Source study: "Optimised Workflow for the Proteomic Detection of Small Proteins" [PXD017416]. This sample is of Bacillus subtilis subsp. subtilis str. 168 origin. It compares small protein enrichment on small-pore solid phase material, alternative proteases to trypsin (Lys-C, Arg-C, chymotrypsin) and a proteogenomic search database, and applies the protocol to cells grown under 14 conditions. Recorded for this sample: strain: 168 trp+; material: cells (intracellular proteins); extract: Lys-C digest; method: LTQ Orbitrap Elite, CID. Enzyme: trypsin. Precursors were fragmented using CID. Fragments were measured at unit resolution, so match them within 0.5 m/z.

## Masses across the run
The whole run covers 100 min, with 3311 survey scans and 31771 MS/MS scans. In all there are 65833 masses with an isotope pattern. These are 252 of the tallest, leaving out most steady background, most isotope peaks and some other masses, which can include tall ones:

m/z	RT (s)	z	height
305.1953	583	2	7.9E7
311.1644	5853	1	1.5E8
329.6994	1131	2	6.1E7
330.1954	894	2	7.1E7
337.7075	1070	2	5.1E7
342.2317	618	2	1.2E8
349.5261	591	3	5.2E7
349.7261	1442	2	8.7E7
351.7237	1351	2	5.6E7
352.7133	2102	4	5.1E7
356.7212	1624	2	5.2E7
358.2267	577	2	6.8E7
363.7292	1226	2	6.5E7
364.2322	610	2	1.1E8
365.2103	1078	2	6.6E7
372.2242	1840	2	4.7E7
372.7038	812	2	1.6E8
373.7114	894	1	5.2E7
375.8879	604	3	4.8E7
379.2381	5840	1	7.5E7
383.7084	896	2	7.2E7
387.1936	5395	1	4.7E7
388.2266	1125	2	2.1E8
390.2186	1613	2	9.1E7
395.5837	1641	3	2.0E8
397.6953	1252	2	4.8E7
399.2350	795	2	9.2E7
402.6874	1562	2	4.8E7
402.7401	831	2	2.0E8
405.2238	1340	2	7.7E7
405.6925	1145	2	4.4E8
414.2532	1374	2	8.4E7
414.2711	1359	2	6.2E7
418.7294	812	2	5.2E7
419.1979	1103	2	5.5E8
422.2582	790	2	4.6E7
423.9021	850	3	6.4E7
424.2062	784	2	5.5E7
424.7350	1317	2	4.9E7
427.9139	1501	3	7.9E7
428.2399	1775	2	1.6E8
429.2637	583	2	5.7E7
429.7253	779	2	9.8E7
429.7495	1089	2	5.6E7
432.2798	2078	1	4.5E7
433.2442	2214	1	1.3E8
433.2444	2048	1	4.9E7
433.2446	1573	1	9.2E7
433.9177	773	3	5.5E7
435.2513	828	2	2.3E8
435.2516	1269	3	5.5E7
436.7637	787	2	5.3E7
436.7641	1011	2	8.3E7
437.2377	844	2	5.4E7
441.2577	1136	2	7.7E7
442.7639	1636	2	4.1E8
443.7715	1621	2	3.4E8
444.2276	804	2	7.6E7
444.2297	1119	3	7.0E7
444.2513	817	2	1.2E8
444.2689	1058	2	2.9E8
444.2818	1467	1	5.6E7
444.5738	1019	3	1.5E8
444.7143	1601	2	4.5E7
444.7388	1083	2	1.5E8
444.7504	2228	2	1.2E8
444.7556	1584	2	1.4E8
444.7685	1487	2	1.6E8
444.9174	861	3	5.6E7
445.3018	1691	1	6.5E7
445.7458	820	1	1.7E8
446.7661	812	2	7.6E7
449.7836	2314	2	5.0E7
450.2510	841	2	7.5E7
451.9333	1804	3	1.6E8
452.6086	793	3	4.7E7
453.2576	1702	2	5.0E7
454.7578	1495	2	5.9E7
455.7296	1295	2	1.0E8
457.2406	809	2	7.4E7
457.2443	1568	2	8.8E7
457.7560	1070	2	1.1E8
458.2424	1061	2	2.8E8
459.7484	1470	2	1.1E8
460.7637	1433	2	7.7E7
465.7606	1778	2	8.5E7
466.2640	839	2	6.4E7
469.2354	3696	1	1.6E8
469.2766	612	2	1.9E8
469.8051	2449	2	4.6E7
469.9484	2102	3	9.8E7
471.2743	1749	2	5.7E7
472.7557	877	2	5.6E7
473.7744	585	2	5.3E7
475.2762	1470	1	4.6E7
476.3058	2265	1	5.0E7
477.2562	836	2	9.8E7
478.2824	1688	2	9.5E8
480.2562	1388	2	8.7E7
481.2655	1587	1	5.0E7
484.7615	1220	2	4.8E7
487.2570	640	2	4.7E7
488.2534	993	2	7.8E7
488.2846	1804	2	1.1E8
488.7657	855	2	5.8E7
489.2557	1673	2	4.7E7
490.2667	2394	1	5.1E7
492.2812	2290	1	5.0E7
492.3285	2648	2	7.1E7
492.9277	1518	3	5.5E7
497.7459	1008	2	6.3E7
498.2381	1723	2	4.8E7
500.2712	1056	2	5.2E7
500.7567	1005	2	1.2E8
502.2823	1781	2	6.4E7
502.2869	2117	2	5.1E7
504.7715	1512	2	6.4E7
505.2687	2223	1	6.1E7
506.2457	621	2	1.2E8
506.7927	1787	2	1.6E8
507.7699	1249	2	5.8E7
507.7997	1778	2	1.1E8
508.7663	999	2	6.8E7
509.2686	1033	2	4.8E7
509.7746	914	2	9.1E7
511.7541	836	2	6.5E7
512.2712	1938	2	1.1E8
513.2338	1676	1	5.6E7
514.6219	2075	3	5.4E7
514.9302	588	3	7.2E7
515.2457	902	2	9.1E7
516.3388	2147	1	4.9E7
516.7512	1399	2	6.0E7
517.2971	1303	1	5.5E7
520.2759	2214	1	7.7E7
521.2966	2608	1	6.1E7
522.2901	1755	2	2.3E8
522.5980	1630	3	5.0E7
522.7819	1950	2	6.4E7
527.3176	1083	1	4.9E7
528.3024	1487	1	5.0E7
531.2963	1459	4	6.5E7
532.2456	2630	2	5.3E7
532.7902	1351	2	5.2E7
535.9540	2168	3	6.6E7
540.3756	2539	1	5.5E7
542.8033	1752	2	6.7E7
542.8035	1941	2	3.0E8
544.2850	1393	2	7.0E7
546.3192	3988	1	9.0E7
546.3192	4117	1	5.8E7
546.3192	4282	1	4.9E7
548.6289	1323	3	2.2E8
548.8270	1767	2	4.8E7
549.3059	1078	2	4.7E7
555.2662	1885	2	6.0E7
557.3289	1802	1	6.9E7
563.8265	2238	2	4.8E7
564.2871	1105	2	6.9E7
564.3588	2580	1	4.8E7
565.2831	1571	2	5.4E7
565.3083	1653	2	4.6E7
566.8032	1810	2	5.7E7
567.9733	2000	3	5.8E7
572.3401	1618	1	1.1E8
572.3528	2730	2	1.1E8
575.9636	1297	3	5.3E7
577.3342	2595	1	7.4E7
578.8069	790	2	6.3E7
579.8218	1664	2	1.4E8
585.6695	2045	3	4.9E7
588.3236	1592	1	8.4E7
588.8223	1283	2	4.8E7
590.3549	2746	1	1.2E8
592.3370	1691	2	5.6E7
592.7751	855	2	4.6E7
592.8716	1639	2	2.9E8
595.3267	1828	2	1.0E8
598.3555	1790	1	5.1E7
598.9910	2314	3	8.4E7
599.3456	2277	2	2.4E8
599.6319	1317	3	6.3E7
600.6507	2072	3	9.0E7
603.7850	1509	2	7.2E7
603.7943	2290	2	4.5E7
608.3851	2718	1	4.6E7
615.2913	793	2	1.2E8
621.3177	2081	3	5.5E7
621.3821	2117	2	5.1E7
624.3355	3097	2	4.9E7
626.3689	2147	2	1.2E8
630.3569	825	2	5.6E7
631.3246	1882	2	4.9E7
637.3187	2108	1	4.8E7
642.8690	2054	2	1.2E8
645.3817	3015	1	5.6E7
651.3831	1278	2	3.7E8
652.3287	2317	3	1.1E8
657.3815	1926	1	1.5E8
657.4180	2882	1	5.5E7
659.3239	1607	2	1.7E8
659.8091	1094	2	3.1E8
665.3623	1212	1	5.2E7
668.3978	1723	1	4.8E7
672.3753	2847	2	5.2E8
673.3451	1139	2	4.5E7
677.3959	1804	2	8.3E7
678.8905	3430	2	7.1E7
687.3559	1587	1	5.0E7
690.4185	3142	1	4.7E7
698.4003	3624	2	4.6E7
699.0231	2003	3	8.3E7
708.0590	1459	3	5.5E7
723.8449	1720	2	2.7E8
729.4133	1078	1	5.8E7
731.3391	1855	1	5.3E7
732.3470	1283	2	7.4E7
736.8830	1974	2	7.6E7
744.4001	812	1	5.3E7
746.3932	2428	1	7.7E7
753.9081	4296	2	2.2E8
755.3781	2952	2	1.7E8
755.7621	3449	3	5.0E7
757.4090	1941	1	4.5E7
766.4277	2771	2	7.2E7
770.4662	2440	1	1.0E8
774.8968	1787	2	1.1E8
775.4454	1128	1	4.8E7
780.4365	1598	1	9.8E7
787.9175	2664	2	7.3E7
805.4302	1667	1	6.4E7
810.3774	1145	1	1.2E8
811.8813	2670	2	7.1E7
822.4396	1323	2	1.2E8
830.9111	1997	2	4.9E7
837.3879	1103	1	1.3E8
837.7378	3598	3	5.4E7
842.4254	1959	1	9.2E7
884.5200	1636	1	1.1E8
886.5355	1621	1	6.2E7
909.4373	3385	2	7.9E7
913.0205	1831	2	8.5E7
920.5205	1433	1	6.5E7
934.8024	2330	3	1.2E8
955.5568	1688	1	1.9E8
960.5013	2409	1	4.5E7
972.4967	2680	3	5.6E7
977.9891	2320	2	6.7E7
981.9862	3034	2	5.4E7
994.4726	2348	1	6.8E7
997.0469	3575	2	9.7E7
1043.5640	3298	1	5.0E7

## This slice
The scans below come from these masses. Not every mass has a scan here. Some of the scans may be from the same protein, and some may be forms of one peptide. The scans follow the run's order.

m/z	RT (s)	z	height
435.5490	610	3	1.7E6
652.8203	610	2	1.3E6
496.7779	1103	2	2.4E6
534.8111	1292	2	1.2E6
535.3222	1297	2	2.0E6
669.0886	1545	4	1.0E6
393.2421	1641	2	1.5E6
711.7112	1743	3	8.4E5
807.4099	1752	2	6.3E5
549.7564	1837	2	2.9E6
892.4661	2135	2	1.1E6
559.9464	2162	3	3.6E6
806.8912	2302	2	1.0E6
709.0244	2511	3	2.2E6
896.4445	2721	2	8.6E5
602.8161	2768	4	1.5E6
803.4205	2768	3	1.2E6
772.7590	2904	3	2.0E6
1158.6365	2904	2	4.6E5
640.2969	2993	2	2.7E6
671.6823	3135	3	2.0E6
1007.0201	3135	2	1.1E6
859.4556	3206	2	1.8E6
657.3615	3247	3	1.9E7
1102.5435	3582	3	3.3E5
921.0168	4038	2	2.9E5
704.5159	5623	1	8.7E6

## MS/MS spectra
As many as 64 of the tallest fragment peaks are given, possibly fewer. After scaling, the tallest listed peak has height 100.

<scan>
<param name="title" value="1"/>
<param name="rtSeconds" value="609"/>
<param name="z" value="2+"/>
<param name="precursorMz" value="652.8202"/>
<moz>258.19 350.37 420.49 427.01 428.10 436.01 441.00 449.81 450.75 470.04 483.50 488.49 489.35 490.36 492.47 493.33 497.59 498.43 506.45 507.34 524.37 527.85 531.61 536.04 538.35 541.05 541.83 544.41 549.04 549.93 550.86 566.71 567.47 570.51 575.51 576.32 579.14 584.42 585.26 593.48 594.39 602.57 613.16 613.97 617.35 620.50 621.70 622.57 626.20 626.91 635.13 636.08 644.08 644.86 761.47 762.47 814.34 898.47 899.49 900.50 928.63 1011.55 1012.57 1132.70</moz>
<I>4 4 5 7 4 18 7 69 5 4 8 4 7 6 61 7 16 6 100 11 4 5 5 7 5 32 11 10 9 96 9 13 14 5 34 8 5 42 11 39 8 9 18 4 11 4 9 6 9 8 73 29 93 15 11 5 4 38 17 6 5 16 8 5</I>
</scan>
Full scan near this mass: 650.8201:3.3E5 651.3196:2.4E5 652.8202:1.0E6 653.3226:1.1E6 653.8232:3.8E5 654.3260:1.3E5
Possible peptides:
  ATGFNRNHISST (confidence 0.99)
Protein: Putative biotin transporter BioYB (bioYB, O32104)
Matched peaks: b(8)++ (449.81); b(9)++ (506.45); y(9)++ (538.35); y(5) (544.41); b(10)++ (549.93); y(10)++ (566.71); b(11)++ (593.48); y(11)++ (617.35); precursor-H2O++ (644.08); b(7) (761.47); b(7) isotope (762.47); y(7) (814.34); b(8) (898.47); b(8) isotope (899.49); y(8) (928.63); b(9) (1011.55); b(9) isotope (1012.57); y(10) (1132.70)

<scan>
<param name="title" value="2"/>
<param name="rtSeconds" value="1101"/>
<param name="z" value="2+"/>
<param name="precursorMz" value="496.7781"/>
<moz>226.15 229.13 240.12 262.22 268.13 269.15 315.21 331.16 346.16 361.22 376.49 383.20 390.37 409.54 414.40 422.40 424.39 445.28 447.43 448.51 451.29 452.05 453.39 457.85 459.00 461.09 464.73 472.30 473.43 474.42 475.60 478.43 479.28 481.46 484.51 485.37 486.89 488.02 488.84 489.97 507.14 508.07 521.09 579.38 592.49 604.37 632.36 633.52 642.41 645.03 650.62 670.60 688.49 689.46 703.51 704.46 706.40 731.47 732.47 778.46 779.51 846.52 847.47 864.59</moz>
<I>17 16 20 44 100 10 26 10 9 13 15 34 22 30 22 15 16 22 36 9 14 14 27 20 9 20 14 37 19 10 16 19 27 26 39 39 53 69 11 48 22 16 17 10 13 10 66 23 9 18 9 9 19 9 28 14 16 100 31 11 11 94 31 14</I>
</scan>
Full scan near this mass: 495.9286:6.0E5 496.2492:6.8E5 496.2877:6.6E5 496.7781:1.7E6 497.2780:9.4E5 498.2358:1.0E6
Possible peptides:
  RGSIAFVDK (confidence 0.98)
Protein: Minor extracellular protease Vpr (vpr, P29141)
Matched peaks: y(2) (262.22); y(3) (361.22); y(7)++ (390.37); b(4) (414.40); b(5) (485.37); precursor-H2O++ (488.02); y(5) (579.38); b(6) (632.36); b(6) isotope (633.52); b(7) (731.47); b(7) isotope (732.47); y(7) (779.51); b(8) (846.52); b(8) isotope (847.47)

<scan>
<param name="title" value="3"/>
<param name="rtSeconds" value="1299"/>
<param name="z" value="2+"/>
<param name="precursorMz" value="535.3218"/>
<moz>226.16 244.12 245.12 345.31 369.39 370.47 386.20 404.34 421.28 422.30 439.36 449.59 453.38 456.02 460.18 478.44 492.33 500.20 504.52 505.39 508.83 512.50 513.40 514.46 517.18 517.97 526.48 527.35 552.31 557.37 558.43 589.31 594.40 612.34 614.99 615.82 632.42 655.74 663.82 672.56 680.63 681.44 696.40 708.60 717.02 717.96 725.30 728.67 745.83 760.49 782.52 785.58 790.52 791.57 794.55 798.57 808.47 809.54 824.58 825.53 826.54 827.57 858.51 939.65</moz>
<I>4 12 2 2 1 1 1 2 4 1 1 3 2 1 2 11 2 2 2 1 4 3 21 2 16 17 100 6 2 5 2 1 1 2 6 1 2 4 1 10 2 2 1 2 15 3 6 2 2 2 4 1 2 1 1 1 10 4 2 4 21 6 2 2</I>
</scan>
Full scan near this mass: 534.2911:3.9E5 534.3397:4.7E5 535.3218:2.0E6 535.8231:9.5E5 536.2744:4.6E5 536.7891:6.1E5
Possible peptides:
  QRLDVLTPK (confidence 0.99)
Protein: Acetylglutamate kinase (argB, P68729)
Matched peaks: y(2)-H2O (226.16); y(2) (244.12); b(4) (513.40); b(4) isotope (514.46); precursor-H2O++ (526.48); y(5) (557.37); y(5) isotope (558.43); b(5) (612.34); y(6) (672.56); b(6) (725.30); b(7)-H2O (808.47); b(7) (826.54); b(7) isotope (827.57)

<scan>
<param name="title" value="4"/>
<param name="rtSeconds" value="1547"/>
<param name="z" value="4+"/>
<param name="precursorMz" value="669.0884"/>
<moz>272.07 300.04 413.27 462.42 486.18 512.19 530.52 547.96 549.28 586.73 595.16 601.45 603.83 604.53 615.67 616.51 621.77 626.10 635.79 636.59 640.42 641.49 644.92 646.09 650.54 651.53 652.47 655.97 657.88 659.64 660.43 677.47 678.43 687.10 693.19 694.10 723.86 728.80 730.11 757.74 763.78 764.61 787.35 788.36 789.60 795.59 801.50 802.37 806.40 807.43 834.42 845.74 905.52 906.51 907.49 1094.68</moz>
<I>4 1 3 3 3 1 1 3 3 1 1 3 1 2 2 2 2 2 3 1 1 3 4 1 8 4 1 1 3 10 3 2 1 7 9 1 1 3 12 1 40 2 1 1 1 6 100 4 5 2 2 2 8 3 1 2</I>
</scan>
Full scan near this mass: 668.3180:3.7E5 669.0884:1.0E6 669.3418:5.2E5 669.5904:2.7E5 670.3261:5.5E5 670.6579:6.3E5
Possible peptides:
  DGVLTESGSHSFAPGAGPRHIAFHPK picked at isotope +1 (confidence 0.99)
Protein: 6-phosphogluconolactonase (pgl, O34499)
Matched peaks: b(3) (272.07); y(13)+++ (462.42); y(19)+++ (657.88); y(13)++ or b(14)++ (693.19); y(21)+++ (730.11); y(22)+++ (763.78); y(23)+++ or y(15)++ (801.50)

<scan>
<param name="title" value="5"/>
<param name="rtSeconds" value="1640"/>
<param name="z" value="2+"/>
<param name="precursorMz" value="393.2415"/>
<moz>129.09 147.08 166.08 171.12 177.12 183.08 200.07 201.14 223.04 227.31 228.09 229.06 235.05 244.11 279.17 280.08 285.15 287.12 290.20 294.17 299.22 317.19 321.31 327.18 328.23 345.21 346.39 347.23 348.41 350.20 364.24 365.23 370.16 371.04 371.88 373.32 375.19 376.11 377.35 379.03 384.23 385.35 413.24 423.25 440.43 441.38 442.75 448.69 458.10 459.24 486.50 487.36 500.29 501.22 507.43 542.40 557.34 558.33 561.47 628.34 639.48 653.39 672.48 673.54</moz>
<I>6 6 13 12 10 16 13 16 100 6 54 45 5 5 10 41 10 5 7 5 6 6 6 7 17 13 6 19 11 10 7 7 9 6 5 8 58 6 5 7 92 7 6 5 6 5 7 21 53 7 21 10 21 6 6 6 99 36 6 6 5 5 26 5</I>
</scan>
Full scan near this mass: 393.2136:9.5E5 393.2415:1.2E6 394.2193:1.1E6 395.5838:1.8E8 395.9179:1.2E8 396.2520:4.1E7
Against scan 3, this peptide measures about 284.16 Da lighter. The peaks in common include that scan's y(2), y(5) and y(6). Shifted by that mass: scan 3's b(5) to 328.23 (b(3) here), b(7) to 542.40 (b(5) here).
Possible peptides:
  LDVLTPK (confidence 0.99)
Protein: Acetylglutamate kinase (argB, P68729)
Matched peaks: y(1)-H2O (129.09); y(1) (147.08); a(2) (201.14); y(2) (244.11); y(5)++ (279.17); y(3)-H2O (327.18); b(3) (328.23); y(3) (345.21); precursor-H2O++ (384.23); b(4)-H2O (423.25); y(4) (458.10); y(4) isotope (459.24); b(5) (542.40); y(5) (557.34); y(5) isotope (558.33); b(6) (639.48); y(6) (672.48); y(6) isotope (673.54)

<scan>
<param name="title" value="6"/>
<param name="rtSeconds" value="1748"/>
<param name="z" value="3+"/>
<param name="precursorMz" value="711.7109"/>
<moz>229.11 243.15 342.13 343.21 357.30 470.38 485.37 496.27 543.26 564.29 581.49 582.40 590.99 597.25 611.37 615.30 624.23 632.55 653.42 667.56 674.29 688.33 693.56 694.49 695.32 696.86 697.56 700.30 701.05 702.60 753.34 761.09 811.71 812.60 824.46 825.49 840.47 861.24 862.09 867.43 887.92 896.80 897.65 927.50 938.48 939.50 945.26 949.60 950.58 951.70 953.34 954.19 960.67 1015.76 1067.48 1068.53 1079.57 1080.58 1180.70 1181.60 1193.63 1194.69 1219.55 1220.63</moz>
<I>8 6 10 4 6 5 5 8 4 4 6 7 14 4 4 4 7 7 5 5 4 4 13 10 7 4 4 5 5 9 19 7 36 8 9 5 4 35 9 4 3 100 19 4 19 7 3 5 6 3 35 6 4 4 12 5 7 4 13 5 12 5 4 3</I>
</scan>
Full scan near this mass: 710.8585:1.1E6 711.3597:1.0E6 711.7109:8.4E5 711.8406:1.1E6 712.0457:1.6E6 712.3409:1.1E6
Possible peptides:
  NNIAVTQEGRPLFENRFK (confidence 0.99)
Protein: Heme-degrading monooxygenase HmoB (hmoB, P38049)
Matched peaks: b(2) (229.11); b(3) (342.13); y(4) (564.29); b(11)++ (590.99); y(10)++ (632.55); y(5) (693.56); y(11)++ (696.86); y(12)++ (761.09); y(13)++ (811.71); y(6) (840.47); y(14)++ (861.24); y(15)++ (896.80); b(9) (927.50); y(7) or y(16)++ (953.34); b(11) (1180.70); b(11) isotope (1181.60)

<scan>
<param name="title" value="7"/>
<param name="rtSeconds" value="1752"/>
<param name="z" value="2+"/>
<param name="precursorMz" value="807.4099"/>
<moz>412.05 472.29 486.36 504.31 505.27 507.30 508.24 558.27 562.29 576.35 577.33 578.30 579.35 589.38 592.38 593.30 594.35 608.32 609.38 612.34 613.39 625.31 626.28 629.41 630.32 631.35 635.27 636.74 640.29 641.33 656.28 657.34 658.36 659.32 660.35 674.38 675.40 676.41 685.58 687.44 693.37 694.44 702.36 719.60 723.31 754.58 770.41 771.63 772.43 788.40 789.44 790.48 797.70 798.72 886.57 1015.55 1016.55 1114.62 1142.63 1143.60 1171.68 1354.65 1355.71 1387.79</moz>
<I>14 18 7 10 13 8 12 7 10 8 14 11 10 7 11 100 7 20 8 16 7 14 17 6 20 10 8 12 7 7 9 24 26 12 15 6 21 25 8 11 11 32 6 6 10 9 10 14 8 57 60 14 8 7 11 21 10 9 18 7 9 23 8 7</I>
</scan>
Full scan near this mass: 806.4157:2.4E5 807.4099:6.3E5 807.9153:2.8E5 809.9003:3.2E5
Possible peptides:
  IIDTGVEYNHPDLK (confidence 0.99)
Protein: Minor extracellular protease Vpr (vpr, P29141)
Matched peaks: y(4) (472.29); y(8)++ (508.24); y(5)-NH3 (592.38); y(12)-H2O++ (685.58); y(12)++ (694.44); y(6) (723.31); y(7) (886.57); y(8) (1015.55); y(8) isotope (1016.55); y(9) (1114.62); b(10) (1142.63); b(10) isotope (1143.60); y(10) (1171.68); b(12) (1354.65); b(12) isotope (1355.71); y(12) (1387.79)

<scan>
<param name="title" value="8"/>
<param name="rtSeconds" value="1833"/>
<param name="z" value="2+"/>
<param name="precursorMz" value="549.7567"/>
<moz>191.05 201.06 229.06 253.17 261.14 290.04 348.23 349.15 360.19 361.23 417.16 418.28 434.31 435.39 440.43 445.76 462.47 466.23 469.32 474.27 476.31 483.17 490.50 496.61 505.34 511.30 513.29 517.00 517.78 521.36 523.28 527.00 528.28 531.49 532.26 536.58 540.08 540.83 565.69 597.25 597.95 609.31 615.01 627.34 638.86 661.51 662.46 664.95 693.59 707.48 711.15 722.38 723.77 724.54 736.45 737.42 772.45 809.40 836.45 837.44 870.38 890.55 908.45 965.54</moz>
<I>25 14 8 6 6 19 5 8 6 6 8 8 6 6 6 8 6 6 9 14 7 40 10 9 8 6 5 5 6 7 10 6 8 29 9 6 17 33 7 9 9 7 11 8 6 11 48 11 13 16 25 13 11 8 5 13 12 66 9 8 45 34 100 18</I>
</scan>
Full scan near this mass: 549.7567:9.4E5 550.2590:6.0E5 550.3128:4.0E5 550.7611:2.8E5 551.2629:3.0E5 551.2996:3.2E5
Possible peptides:
  DINEHLSVGD (confidence 0.99)
Protein: General stress protein 13 (yugI, P80870)
Matched peaks: y(2) (191.05); a(2) (201.06); b(2) (229.06); y(3) (290.04); y(4)-NH3 (360.19); b(9)++ or y(9)-H2O++ (483.17); precursor-H2O++ (540.83); y(6) (627.34); b(6) (722.38); b(7) (809.40); y(8) (870.38); b(8) (908.45); b(9) (965.54)

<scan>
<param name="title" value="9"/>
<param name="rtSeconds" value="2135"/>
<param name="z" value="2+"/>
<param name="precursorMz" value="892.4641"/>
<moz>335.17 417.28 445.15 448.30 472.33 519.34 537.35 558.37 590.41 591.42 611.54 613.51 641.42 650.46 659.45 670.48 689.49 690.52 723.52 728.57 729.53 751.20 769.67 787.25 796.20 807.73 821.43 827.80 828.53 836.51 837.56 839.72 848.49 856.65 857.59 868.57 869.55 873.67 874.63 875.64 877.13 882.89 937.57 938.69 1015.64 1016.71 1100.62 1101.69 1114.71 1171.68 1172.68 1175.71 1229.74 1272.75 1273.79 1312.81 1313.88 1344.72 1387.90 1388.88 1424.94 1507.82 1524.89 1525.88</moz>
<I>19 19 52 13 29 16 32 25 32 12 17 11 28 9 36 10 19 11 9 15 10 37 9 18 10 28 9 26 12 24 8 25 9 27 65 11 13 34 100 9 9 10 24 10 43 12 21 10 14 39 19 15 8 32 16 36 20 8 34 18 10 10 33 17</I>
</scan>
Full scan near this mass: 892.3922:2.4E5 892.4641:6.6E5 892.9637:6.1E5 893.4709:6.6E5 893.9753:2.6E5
Against scan 7, this peptide measures about 170.11 Da heavier. Shared peaks include scan 7's y(4), y(6), y(8), y(9), y(10) and y(12). Shifted by that mass: scan 7's b(10) to 1312.81 (b(12) here), b(12) to 1524.89 (b(14) here).
Possible peptides:
  VAIIDTGVEYNHPDLK (confidence 0.99)
Protein: Minor extracellular protease Vpr (vpr, P29141)
Matched peaks: y(4) (472.33); b(6) (613.51); b(7) (670.48); y(6) (723.52); y(13)++ (751.20); b(8) (769.67); y(14)++ (807.73); y(7)-H2O (868.57); y(7)-NH3 (869.55); y(8) (1015.64); y(8) isotope (1016.71); y(9) (1114.71); y(10) (1171.68); y(10) isotope (1172.68); b(11) (1175.71); y(11) (1272.75); y(11) isotope (1273.79); b(12) (1312.81); b(12) isotope (1313.88); y(12) (1387.90); y(12) isotope (1388.88); b(14)-NH3 (1507.82); b(14) (1524.89); b(14) isotope (1525.88)

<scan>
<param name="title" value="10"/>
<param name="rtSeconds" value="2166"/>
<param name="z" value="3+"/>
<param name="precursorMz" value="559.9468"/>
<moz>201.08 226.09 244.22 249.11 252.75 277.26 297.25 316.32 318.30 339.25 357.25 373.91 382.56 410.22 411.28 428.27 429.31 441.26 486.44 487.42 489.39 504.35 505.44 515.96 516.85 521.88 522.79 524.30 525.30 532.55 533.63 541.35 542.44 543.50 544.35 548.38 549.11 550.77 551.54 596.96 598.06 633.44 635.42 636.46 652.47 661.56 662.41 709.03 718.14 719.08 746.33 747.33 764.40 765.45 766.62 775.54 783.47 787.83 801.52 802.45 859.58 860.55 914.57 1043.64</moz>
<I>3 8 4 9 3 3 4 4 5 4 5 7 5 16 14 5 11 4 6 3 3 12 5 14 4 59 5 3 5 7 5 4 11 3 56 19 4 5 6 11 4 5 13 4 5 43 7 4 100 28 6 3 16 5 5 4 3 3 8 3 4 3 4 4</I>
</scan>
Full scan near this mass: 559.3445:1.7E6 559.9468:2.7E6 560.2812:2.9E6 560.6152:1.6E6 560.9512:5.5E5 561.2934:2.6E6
Possible peptides:
  DKLEEWIEMSNRK (confidence 0.99)
Protein: General stress protein 13 (yugI, P80870)
Matched peaks: b(2) (244.22); y(4)++ (252.75); b(3)-H2O (339.25); b(3) (357.25); y(4) (504.35); y(4) isotope (505.44); y(12)-H2O+++ or y(12)-NH3+++ (515.96); y(12)+++ (521.88); y(9)++ (596.96); y(5) (635.42); y(5) isotope (636.46); y(10)++ (661.56); y(11)++ (718.14); y(6) (764.40); y(6) isotope (765.45); b(12)++ (766.62); b(6)-H2O (783.47); b(6) (801.52); b(6) isotope (802.45); b(7) (914.57); b(8) (1043.64)

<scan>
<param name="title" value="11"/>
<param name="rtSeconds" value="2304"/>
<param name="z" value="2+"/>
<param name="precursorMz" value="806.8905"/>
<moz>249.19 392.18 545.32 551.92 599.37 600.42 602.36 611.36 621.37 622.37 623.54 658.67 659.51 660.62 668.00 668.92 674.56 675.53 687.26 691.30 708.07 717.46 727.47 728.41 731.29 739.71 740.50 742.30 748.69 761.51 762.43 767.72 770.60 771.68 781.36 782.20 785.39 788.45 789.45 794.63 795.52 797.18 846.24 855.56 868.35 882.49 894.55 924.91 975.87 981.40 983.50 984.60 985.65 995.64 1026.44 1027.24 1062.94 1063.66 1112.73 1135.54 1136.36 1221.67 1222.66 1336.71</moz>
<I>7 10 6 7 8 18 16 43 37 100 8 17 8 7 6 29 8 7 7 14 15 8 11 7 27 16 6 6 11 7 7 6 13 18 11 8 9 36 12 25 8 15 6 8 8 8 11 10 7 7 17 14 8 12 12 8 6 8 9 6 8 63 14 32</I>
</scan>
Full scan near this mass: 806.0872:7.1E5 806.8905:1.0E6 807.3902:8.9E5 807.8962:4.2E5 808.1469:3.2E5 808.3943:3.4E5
Possible peptides:
  YLDPETYGEVGEIK (confidence 0.99)
Protein: Acetylglutamate kinase (argB, P68729)
Matched peaks: a(2) (249.19); b(3) (392.18); y(5) (545.32); b(5)-H2O (600.42); y(11)++ (611.36); y(12)++ (668.92); y(6) (674.56); a(6) (691.30); y(7) (731.29); b(7) (882.49); y(8) (894.55); y(9) (995.64); y(11) (1221.67); y(11) isotope (1222.66); y(12) (1336.71)

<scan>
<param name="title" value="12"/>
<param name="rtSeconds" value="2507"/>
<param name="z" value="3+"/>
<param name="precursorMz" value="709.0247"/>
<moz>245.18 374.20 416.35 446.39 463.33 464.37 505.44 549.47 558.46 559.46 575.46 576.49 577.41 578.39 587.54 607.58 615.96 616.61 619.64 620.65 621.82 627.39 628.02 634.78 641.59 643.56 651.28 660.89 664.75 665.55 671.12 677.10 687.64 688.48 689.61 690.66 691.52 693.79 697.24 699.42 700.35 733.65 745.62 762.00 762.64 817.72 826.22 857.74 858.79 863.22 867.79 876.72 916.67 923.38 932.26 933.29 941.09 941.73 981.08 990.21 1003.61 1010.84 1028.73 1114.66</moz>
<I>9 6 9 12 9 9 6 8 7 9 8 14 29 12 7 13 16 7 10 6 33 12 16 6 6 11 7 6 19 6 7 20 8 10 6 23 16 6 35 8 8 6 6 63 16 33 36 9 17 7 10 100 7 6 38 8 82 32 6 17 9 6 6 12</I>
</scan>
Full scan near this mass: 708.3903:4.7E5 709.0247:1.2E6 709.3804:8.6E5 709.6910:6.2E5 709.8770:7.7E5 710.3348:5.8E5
Possible peptides:
  DEETQGLVHISEVTHGFVK (confidence 0.99)
Protein: General stress protein 13 (yugI, P80870)
Matched peaks: b(2) (245.18); b(3) (374.20); b(9)++ (505.44); y(11)++ or b(17)+++ (627.39); y(12)++ (677.10); y(6) (688.48); y(13)++ (733.65); y(14)++ (762.00); y(15)++ (826.22); y(16)++ (876.72); y(8) (916.67); y(17)++ (941.09); b(18)-H2O++ (981.08); b(18)++ (990.21); y(9) (1003.61)

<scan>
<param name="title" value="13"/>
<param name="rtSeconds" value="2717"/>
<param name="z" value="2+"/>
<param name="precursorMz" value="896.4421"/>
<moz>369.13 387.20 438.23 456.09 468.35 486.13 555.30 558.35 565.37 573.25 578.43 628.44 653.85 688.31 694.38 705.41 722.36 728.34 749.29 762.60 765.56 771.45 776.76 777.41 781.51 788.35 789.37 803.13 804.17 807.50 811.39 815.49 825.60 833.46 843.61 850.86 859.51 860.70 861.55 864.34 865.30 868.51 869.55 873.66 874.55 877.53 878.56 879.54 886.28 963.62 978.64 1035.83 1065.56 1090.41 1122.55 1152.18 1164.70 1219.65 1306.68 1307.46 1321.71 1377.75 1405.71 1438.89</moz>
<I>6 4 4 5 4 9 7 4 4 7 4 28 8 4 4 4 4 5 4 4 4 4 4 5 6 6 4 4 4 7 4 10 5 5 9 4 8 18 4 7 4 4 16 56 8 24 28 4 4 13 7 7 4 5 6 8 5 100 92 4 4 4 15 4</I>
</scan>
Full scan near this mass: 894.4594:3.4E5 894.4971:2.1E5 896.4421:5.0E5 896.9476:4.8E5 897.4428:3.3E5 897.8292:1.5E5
Possible peptides:
  ADSLVSPGSYSYGTFLK (confidence 0.99)
Protein: Minor extracellular protease Vpr (vpr, P29141)
Matched peaks: b(4)-H2O (369.13); b(4) (387.20); b(5)-H2O (468.35); b(5) (486.13); b(6)-H2O (555.30); y(5) (565.37); b(6) (573.25); y(12)++ (653.85); y(6) (728.34); y(7) (815.49); y(8) (978.64); y(9) (1065.56); y(10) (1122.55); y(11) (1219.65); y(12) (1306.68); y(13) (1405.71)

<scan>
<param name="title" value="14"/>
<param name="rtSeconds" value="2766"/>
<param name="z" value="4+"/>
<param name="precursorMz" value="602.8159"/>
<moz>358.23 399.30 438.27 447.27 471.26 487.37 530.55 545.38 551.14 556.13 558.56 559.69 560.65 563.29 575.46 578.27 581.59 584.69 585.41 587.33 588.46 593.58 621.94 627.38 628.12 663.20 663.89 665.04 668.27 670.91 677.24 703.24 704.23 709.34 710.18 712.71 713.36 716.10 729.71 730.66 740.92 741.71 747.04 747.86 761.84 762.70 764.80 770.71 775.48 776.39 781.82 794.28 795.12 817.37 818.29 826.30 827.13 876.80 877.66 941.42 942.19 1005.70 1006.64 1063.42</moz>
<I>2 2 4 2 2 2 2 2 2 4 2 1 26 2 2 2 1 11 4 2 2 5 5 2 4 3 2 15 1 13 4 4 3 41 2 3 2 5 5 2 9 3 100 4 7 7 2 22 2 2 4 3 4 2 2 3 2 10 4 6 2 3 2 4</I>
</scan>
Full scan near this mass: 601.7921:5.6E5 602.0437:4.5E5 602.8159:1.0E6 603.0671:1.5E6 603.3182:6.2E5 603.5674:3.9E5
Possible peptides:
  VALDEETQGLVHISEVTHGFVK (confidence 0.99)
Protein: General stress protein 13 (yugI, P80870)
Matched peaks: y(16)+++ (584.69); y(18)-H2O+++ or y(18)-NH3+++ (665.04); y(18)+++ (670.91); y(19)+++ (709.34); y(20)-H2O+++ (740.92); b(14)++ or y(20)+++ (747.04); y(21)+++ (770.71); y(16)++ (876.80); y(18)++ (1005.70)

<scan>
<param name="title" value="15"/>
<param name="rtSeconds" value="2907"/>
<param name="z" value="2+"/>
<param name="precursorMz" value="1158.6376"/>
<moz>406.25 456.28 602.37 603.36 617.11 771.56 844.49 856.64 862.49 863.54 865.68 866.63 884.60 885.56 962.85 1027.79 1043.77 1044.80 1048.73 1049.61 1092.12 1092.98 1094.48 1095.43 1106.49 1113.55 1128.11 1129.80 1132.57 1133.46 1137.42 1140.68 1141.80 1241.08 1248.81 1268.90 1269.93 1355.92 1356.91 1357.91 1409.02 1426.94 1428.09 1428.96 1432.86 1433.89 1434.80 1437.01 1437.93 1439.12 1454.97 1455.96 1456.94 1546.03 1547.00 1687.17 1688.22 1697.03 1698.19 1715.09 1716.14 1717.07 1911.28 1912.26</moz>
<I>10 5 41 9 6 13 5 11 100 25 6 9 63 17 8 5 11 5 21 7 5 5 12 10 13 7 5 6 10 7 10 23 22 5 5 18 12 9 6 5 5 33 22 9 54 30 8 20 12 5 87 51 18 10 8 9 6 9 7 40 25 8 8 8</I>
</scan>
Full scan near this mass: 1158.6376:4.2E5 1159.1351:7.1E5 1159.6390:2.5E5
Possible peptides:
  ETGRLTLLPSTVSVPYPVC[+57.0215]VK (confidence 0.99)
Protein: 6-phosphogluconolactonase (pgl, O34499)
Matched peaks: y(3) (406.25); y(5) (602.37); y(5) isotope (603.36); b(7) (771.56); y(7)-H2O (844.49); a(8) (856.64); y(7) (862.49); y(7) isotope (863.54); b(8)-H2O (866.63); b(8) (884.60); b(8) isotope (885.56); y(19)++ (1043.77); y(9) (1048.73); y(9) isotope (1049.61); y(20)++ (1094.48); y(10)-H2O (1129.80); y(11) (1248.81); b(12) (1268.90); b(12) isotope (1269.93); b(13) (1355.92); b(13) isotope (1356.91); a(14) (1426.94); y(13) (1432.86); y(13) isotope (1433.89); b(14)-H2O (1437.01); b(14) (1454.97); b(14) isotope (1455.96); y(14) (1546.03); y(14) isotope (1547.00); b(16)-H2O (1697.03); b(16)-H2O isotope (1698.19); b(16) (1715.09); b(16) isotope (1716.14); b(18) (1911.28); b(18) isotope (1912.26)

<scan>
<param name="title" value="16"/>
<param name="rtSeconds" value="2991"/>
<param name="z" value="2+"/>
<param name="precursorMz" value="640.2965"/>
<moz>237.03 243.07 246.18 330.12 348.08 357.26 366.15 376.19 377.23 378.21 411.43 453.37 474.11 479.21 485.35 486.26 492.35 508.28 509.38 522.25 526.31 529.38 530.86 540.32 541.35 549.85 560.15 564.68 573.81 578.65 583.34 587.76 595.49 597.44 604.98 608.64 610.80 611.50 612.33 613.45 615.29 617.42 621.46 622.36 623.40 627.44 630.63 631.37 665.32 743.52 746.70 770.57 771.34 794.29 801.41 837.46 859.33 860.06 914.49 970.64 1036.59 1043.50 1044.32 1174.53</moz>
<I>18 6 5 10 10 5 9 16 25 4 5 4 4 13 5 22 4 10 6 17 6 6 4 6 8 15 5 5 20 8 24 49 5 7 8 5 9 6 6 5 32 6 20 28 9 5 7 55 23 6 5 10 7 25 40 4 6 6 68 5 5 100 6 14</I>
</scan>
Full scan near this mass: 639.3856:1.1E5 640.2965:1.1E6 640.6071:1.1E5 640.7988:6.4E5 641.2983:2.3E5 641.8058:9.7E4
Against scan 10, this peptide measures about 398.24 Da lighter. The peaks in common include scan 10's b(3), b(6), b(7) and b(8). Moved by the same mass: scan 10's y(5) to 237.03 (y(2) here), y(6) to 366.15 (y(3) here).
Possible peptides:
  DKLEEWIEMS (confidence 0.99)
Protein: General stress protein 13 (yugI, P80870)
Matched peaks: y(2) (237.03); y(3)-H2O (348.08); b(3) (357.26); y(3) (366.15); y(4) (479.21); b(4) (486.26); b(8)++ (522.25); y(9)-H2O++ (573.81); b(9)++ (587.76); b(5) (615.29); precursor-H2O++ (631.37); y(5) (665.32); y(6) (794.29); b(6) (801.41); b(7) (914.49); y(8) (1036.59); b(8) (1043.50); b(8) isotope (1044.32); b(9) (1174.53)

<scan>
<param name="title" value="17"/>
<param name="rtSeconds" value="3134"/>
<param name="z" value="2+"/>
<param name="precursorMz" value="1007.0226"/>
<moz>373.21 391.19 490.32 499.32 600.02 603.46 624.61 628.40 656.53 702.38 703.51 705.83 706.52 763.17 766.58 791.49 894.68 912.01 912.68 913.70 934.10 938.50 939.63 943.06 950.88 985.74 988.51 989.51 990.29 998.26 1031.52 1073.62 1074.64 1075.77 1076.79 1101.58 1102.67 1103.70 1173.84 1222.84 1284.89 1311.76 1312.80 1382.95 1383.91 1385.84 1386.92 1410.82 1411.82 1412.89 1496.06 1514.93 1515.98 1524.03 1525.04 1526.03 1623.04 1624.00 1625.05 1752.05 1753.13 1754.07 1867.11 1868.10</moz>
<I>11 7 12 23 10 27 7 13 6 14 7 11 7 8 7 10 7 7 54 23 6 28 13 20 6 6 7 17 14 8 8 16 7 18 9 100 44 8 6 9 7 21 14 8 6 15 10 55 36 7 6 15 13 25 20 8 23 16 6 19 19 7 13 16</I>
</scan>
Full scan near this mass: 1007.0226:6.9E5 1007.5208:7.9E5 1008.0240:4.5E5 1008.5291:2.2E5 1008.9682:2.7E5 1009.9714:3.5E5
Possible peptides:
  IRNDEYFYPLVLVEDK (confidence 0.99)
Protein: Putative disulfide oxidoreductase YuzD (yuzD, O32118)
Matched peaks: y(3)-H2O (373.21); y(3) (391.19); y(4) (490.32); b(4) (499.32); b(9)++ (600.02); y(5) (603.46); b(5) (628.40); b(10)++ (656.53); y(6) (702.38); y(6) isotope (703.51); b(6) (791.49); y(8)-H2O (894.68); y(8) (912.68); y(8) isotope (913.70); b(15)++ (934.10); b(7) (938.50); b(7) isotope (939.63); y(15)++ (950.88); precursor-H2O++ (998.26); a(8) (1073.62); y(9) (1075.77); y(9) isotope (1076.79); b(8) (1101.58); b(8) isotope (1102.67); y(10) (1222.84); b(10) (1311.76); b(10) isotope (1312.80); y(11) (1385.84); y(11) isotope (1386.92); b(11) (1410.82); b(11) isotope (1411.82); a(12) (1496.06); y(12) (1514.93); y(12) isotope (1515.98); b(12) (1524.03); b(12) isotope (1525.04); b(13) (1623.04); b(13) isotope (1624.00); b(14) (1752.05); b(14) isotope (1753.13); b(15) (1867.11); b(15) isotope (1868.10)

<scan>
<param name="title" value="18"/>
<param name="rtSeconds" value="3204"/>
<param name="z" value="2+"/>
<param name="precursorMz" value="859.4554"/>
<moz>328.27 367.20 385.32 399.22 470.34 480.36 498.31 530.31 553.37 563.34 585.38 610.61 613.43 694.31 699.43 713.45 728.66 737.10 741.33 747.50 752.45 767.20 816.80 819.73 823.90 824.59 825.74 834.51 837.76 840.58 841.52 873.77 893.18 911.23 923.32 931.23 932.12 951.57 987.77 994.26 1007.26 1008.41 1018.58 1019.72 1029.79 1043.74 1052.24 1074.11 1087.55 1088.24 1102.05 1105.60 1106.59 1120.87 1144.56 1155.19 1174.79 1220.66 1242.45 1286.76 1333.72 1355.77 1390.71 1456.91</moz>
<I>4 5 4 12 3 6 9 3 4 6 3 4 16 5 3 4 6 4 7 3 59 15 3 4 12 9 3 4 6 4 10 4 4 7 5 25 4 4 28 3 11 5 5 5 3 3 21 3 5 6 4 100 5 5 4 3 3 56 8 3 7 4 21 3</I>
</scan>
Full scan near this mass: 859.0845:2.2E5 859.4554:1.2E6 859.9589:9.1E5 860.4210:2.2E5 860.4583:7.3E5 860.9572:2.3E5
Possible peptides:
  TIIGIDPGSGIMSLTDK (confidence 0.99)
Protein: Glycine betaine-binding protein OpuAC (opuAC, P46922)
Matched peaks: b(3) (328.27); b(4)-H2O (367.20); b(4) (385.32); a(5) (470.34); b(5)-H2O (480.36); b(5) (498.31); y(11)++ (553.37); y(5) (563.34); a(6) (585.38); b(6) (613.43); y(6) (694.31); y(15)++ (752.45); b(8) (767.20); y(9) (951.57); y(11)-H2O (1087.55); y(11) (1105.60); y(11) isotope (1106.59); y(12) (1220.66); b(13) (1242.45); y(13) (1333.72); b(14) (1355.77); y(14) (1390.71); b(15) (1456.91)

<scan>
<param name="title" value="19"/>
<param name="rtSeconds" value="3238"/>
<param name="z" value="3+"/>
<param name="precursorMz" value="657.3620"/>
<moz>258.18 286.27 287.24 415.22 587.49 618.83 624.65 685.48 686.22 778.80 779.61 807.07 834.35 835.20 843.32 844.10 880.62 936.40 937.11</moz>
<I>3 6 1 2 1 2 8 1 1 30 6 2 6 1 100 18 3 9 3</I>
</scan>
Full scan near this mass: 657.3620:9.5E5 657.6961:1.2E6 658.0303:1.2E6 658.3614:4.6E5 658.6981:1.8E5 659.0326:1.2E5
Possible peptides: no reliable match

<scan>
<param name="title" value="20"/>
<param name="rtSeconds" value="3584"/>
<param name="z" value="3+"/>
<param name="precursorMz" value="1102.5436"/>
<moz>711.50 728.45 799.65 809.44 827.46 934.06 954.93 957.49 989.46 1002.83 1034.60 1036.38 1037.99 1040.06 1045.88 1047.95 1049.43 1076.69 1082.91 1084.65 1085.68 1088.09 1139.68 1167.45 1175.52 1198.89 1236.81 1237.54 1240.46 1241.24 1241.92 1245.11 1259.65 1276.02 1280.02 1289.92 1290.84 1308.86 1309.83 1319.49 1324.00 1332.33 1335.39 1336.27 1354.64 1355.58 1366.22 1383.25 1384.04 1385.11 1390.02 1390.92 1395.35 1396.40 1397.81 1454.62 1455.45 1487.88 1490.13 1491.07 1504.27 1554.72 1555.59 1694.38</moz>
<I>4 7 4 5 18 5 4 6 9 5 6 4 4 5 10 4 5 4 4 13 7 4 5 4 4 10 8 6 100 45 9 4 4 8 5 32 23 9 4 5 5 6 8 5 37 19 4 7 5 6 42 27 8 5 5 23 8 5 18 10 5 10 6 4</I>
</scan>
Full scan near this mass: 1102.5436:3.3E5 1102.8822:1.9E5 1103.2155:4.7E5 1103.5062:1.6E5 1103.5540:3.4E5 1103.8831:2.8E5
Possible peptides: unassigned

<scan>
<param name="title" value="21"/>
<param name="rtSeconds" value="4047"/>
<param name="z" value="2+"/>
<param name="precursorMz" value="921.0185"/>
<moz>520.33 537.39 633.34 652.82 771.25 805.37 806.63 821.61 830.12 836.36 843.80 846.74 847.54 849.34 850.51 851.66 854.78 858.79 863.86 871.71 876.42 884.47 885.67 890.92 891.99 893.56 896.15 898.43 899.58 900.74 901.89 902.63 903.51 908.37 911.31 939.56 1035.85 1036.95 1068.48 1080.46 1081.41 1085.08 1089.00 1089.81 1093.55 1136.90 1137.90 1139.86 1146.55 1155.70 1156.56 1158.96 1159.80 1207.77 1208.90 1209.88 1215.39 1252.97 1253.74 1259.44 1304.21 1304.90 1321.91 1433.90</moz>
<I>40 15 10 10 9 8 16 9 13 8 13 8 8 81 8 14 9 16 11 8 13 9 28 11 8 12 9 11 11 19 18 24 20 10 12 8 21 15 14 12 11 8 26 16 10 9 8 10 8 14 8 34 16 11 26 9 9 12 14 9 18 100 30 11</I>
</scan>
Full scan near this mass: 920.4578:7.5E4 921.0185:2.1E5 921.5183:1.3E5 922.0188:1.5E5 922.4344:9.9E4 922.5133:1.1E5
Possible peptides:
  FFLEPATIAFAIPLYK (confidence 0.99)
Protein: Antiholin-like protein LrgB (lrgB, P94516)
Matched peaks: y(4) (520.33); b(4) (537.39); b(7) (806.63); y(7) (851.66); y(9) (1035.85); y(9) isotope (1036.95); y(10) (1136.90); y(11) (1207.77); b(11) (1208.90); b(11) isotope (1209.88); y(12) (1304.90); b(12) (1321.91); y(13) (1433.90)

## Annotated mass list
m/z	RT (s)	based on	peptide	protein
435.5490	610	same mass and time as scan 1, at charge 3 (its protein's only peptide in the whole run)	ATGFNRNHISST	bioYB (rests on one peptide)
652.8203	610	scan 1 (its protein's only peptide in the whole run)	ATGFNRNHISST	bioYB (rests on one peptide)
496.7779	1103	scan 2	RGSIAFVDK	vpr
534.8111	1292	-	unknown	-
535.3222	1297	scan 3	QRLDVLTPK	argB
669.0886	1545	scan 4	DGVLTESGSHSFAPGAGPRHIAFHPK picked at isotope +1	pgl
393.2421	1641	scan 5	LDVLTPK	argB
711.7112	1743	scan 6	NNIAVTQEGRPLFENRFK	hmoB
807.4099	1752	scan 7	IIDTGVEYNHPDLK	vpr
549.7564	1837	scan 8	DINEHLSVGD	yugI
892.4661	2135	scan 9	VAIIDTGVEYNHPDLK	vpr
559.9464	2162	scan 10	DKLEEWIEMSNRK	yugI
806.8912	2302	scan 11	YLDPETYGEVGEIK	argB
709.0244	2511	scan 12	DEETQGLVHISEVTHGFVK	yugI
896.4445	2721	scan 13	ADSLVSPGSYSYGTFLK	vpr
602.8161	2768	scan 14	VALDEETQGLVHISEVTHGFVK	yugI
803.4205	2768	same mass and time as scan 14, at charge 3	VALDEETQGLVHISEVTHGFVK	yugI
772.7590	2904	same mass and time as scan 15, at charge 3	ETGRLTLLPSTVSVPYPVC[+57.0215]VK	pgl
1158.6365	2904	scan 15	ETGRLTLLPSTVSVPYPVC[+57.0215]VK	pgl
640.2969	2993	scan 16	DKLEEWIEMS	yugI
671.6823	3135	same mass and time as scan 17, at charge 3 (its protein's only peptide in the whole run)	IRNDEYFYPLVLVEDK	yuzD (rests on one peptide)
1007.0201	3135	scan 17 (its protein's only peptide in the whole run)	IRNDEYFYPLVLVEDK	yuzD (rests on one peptide)
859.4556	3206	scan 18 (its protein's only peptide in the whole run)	TIIGIDPGSGIMSLTDK	opuAC (rests on one peptide)
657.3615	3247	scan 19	unknown	-
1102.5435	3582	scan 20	unknown	-
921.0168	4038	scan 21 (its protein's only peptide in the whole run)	FFLEPATIAFAIPLYK	lrgB (rests on one peptide)
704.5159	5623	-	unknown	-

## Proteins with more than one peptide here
- Scans 2, 7, 9 and 13: 4 peptides of Minor extracellular protease Vpr (vpr, P29141). These scans cover residues 185-200, 409-417 and 596-612 of its 806 residues.
- Scans 3, 5 and 11: 3 peptides of Acetylglutamate kinase (argB, P68729). These scans cover residues 111-124 and 189-197 of its 258 residues.
- Scans 4 and 15: 2 peptides of 6-phosphogluconolactonase (pgl, O34499). These scans cover residues 177-202 and 324-344 of its 349 residues.
- Scans 8, 10, 12, 14 and 16: 5 peptides of General stress protein 13 (yugI, P80870). These scans cover residues 25-56 and 113-125 of its 130 residues.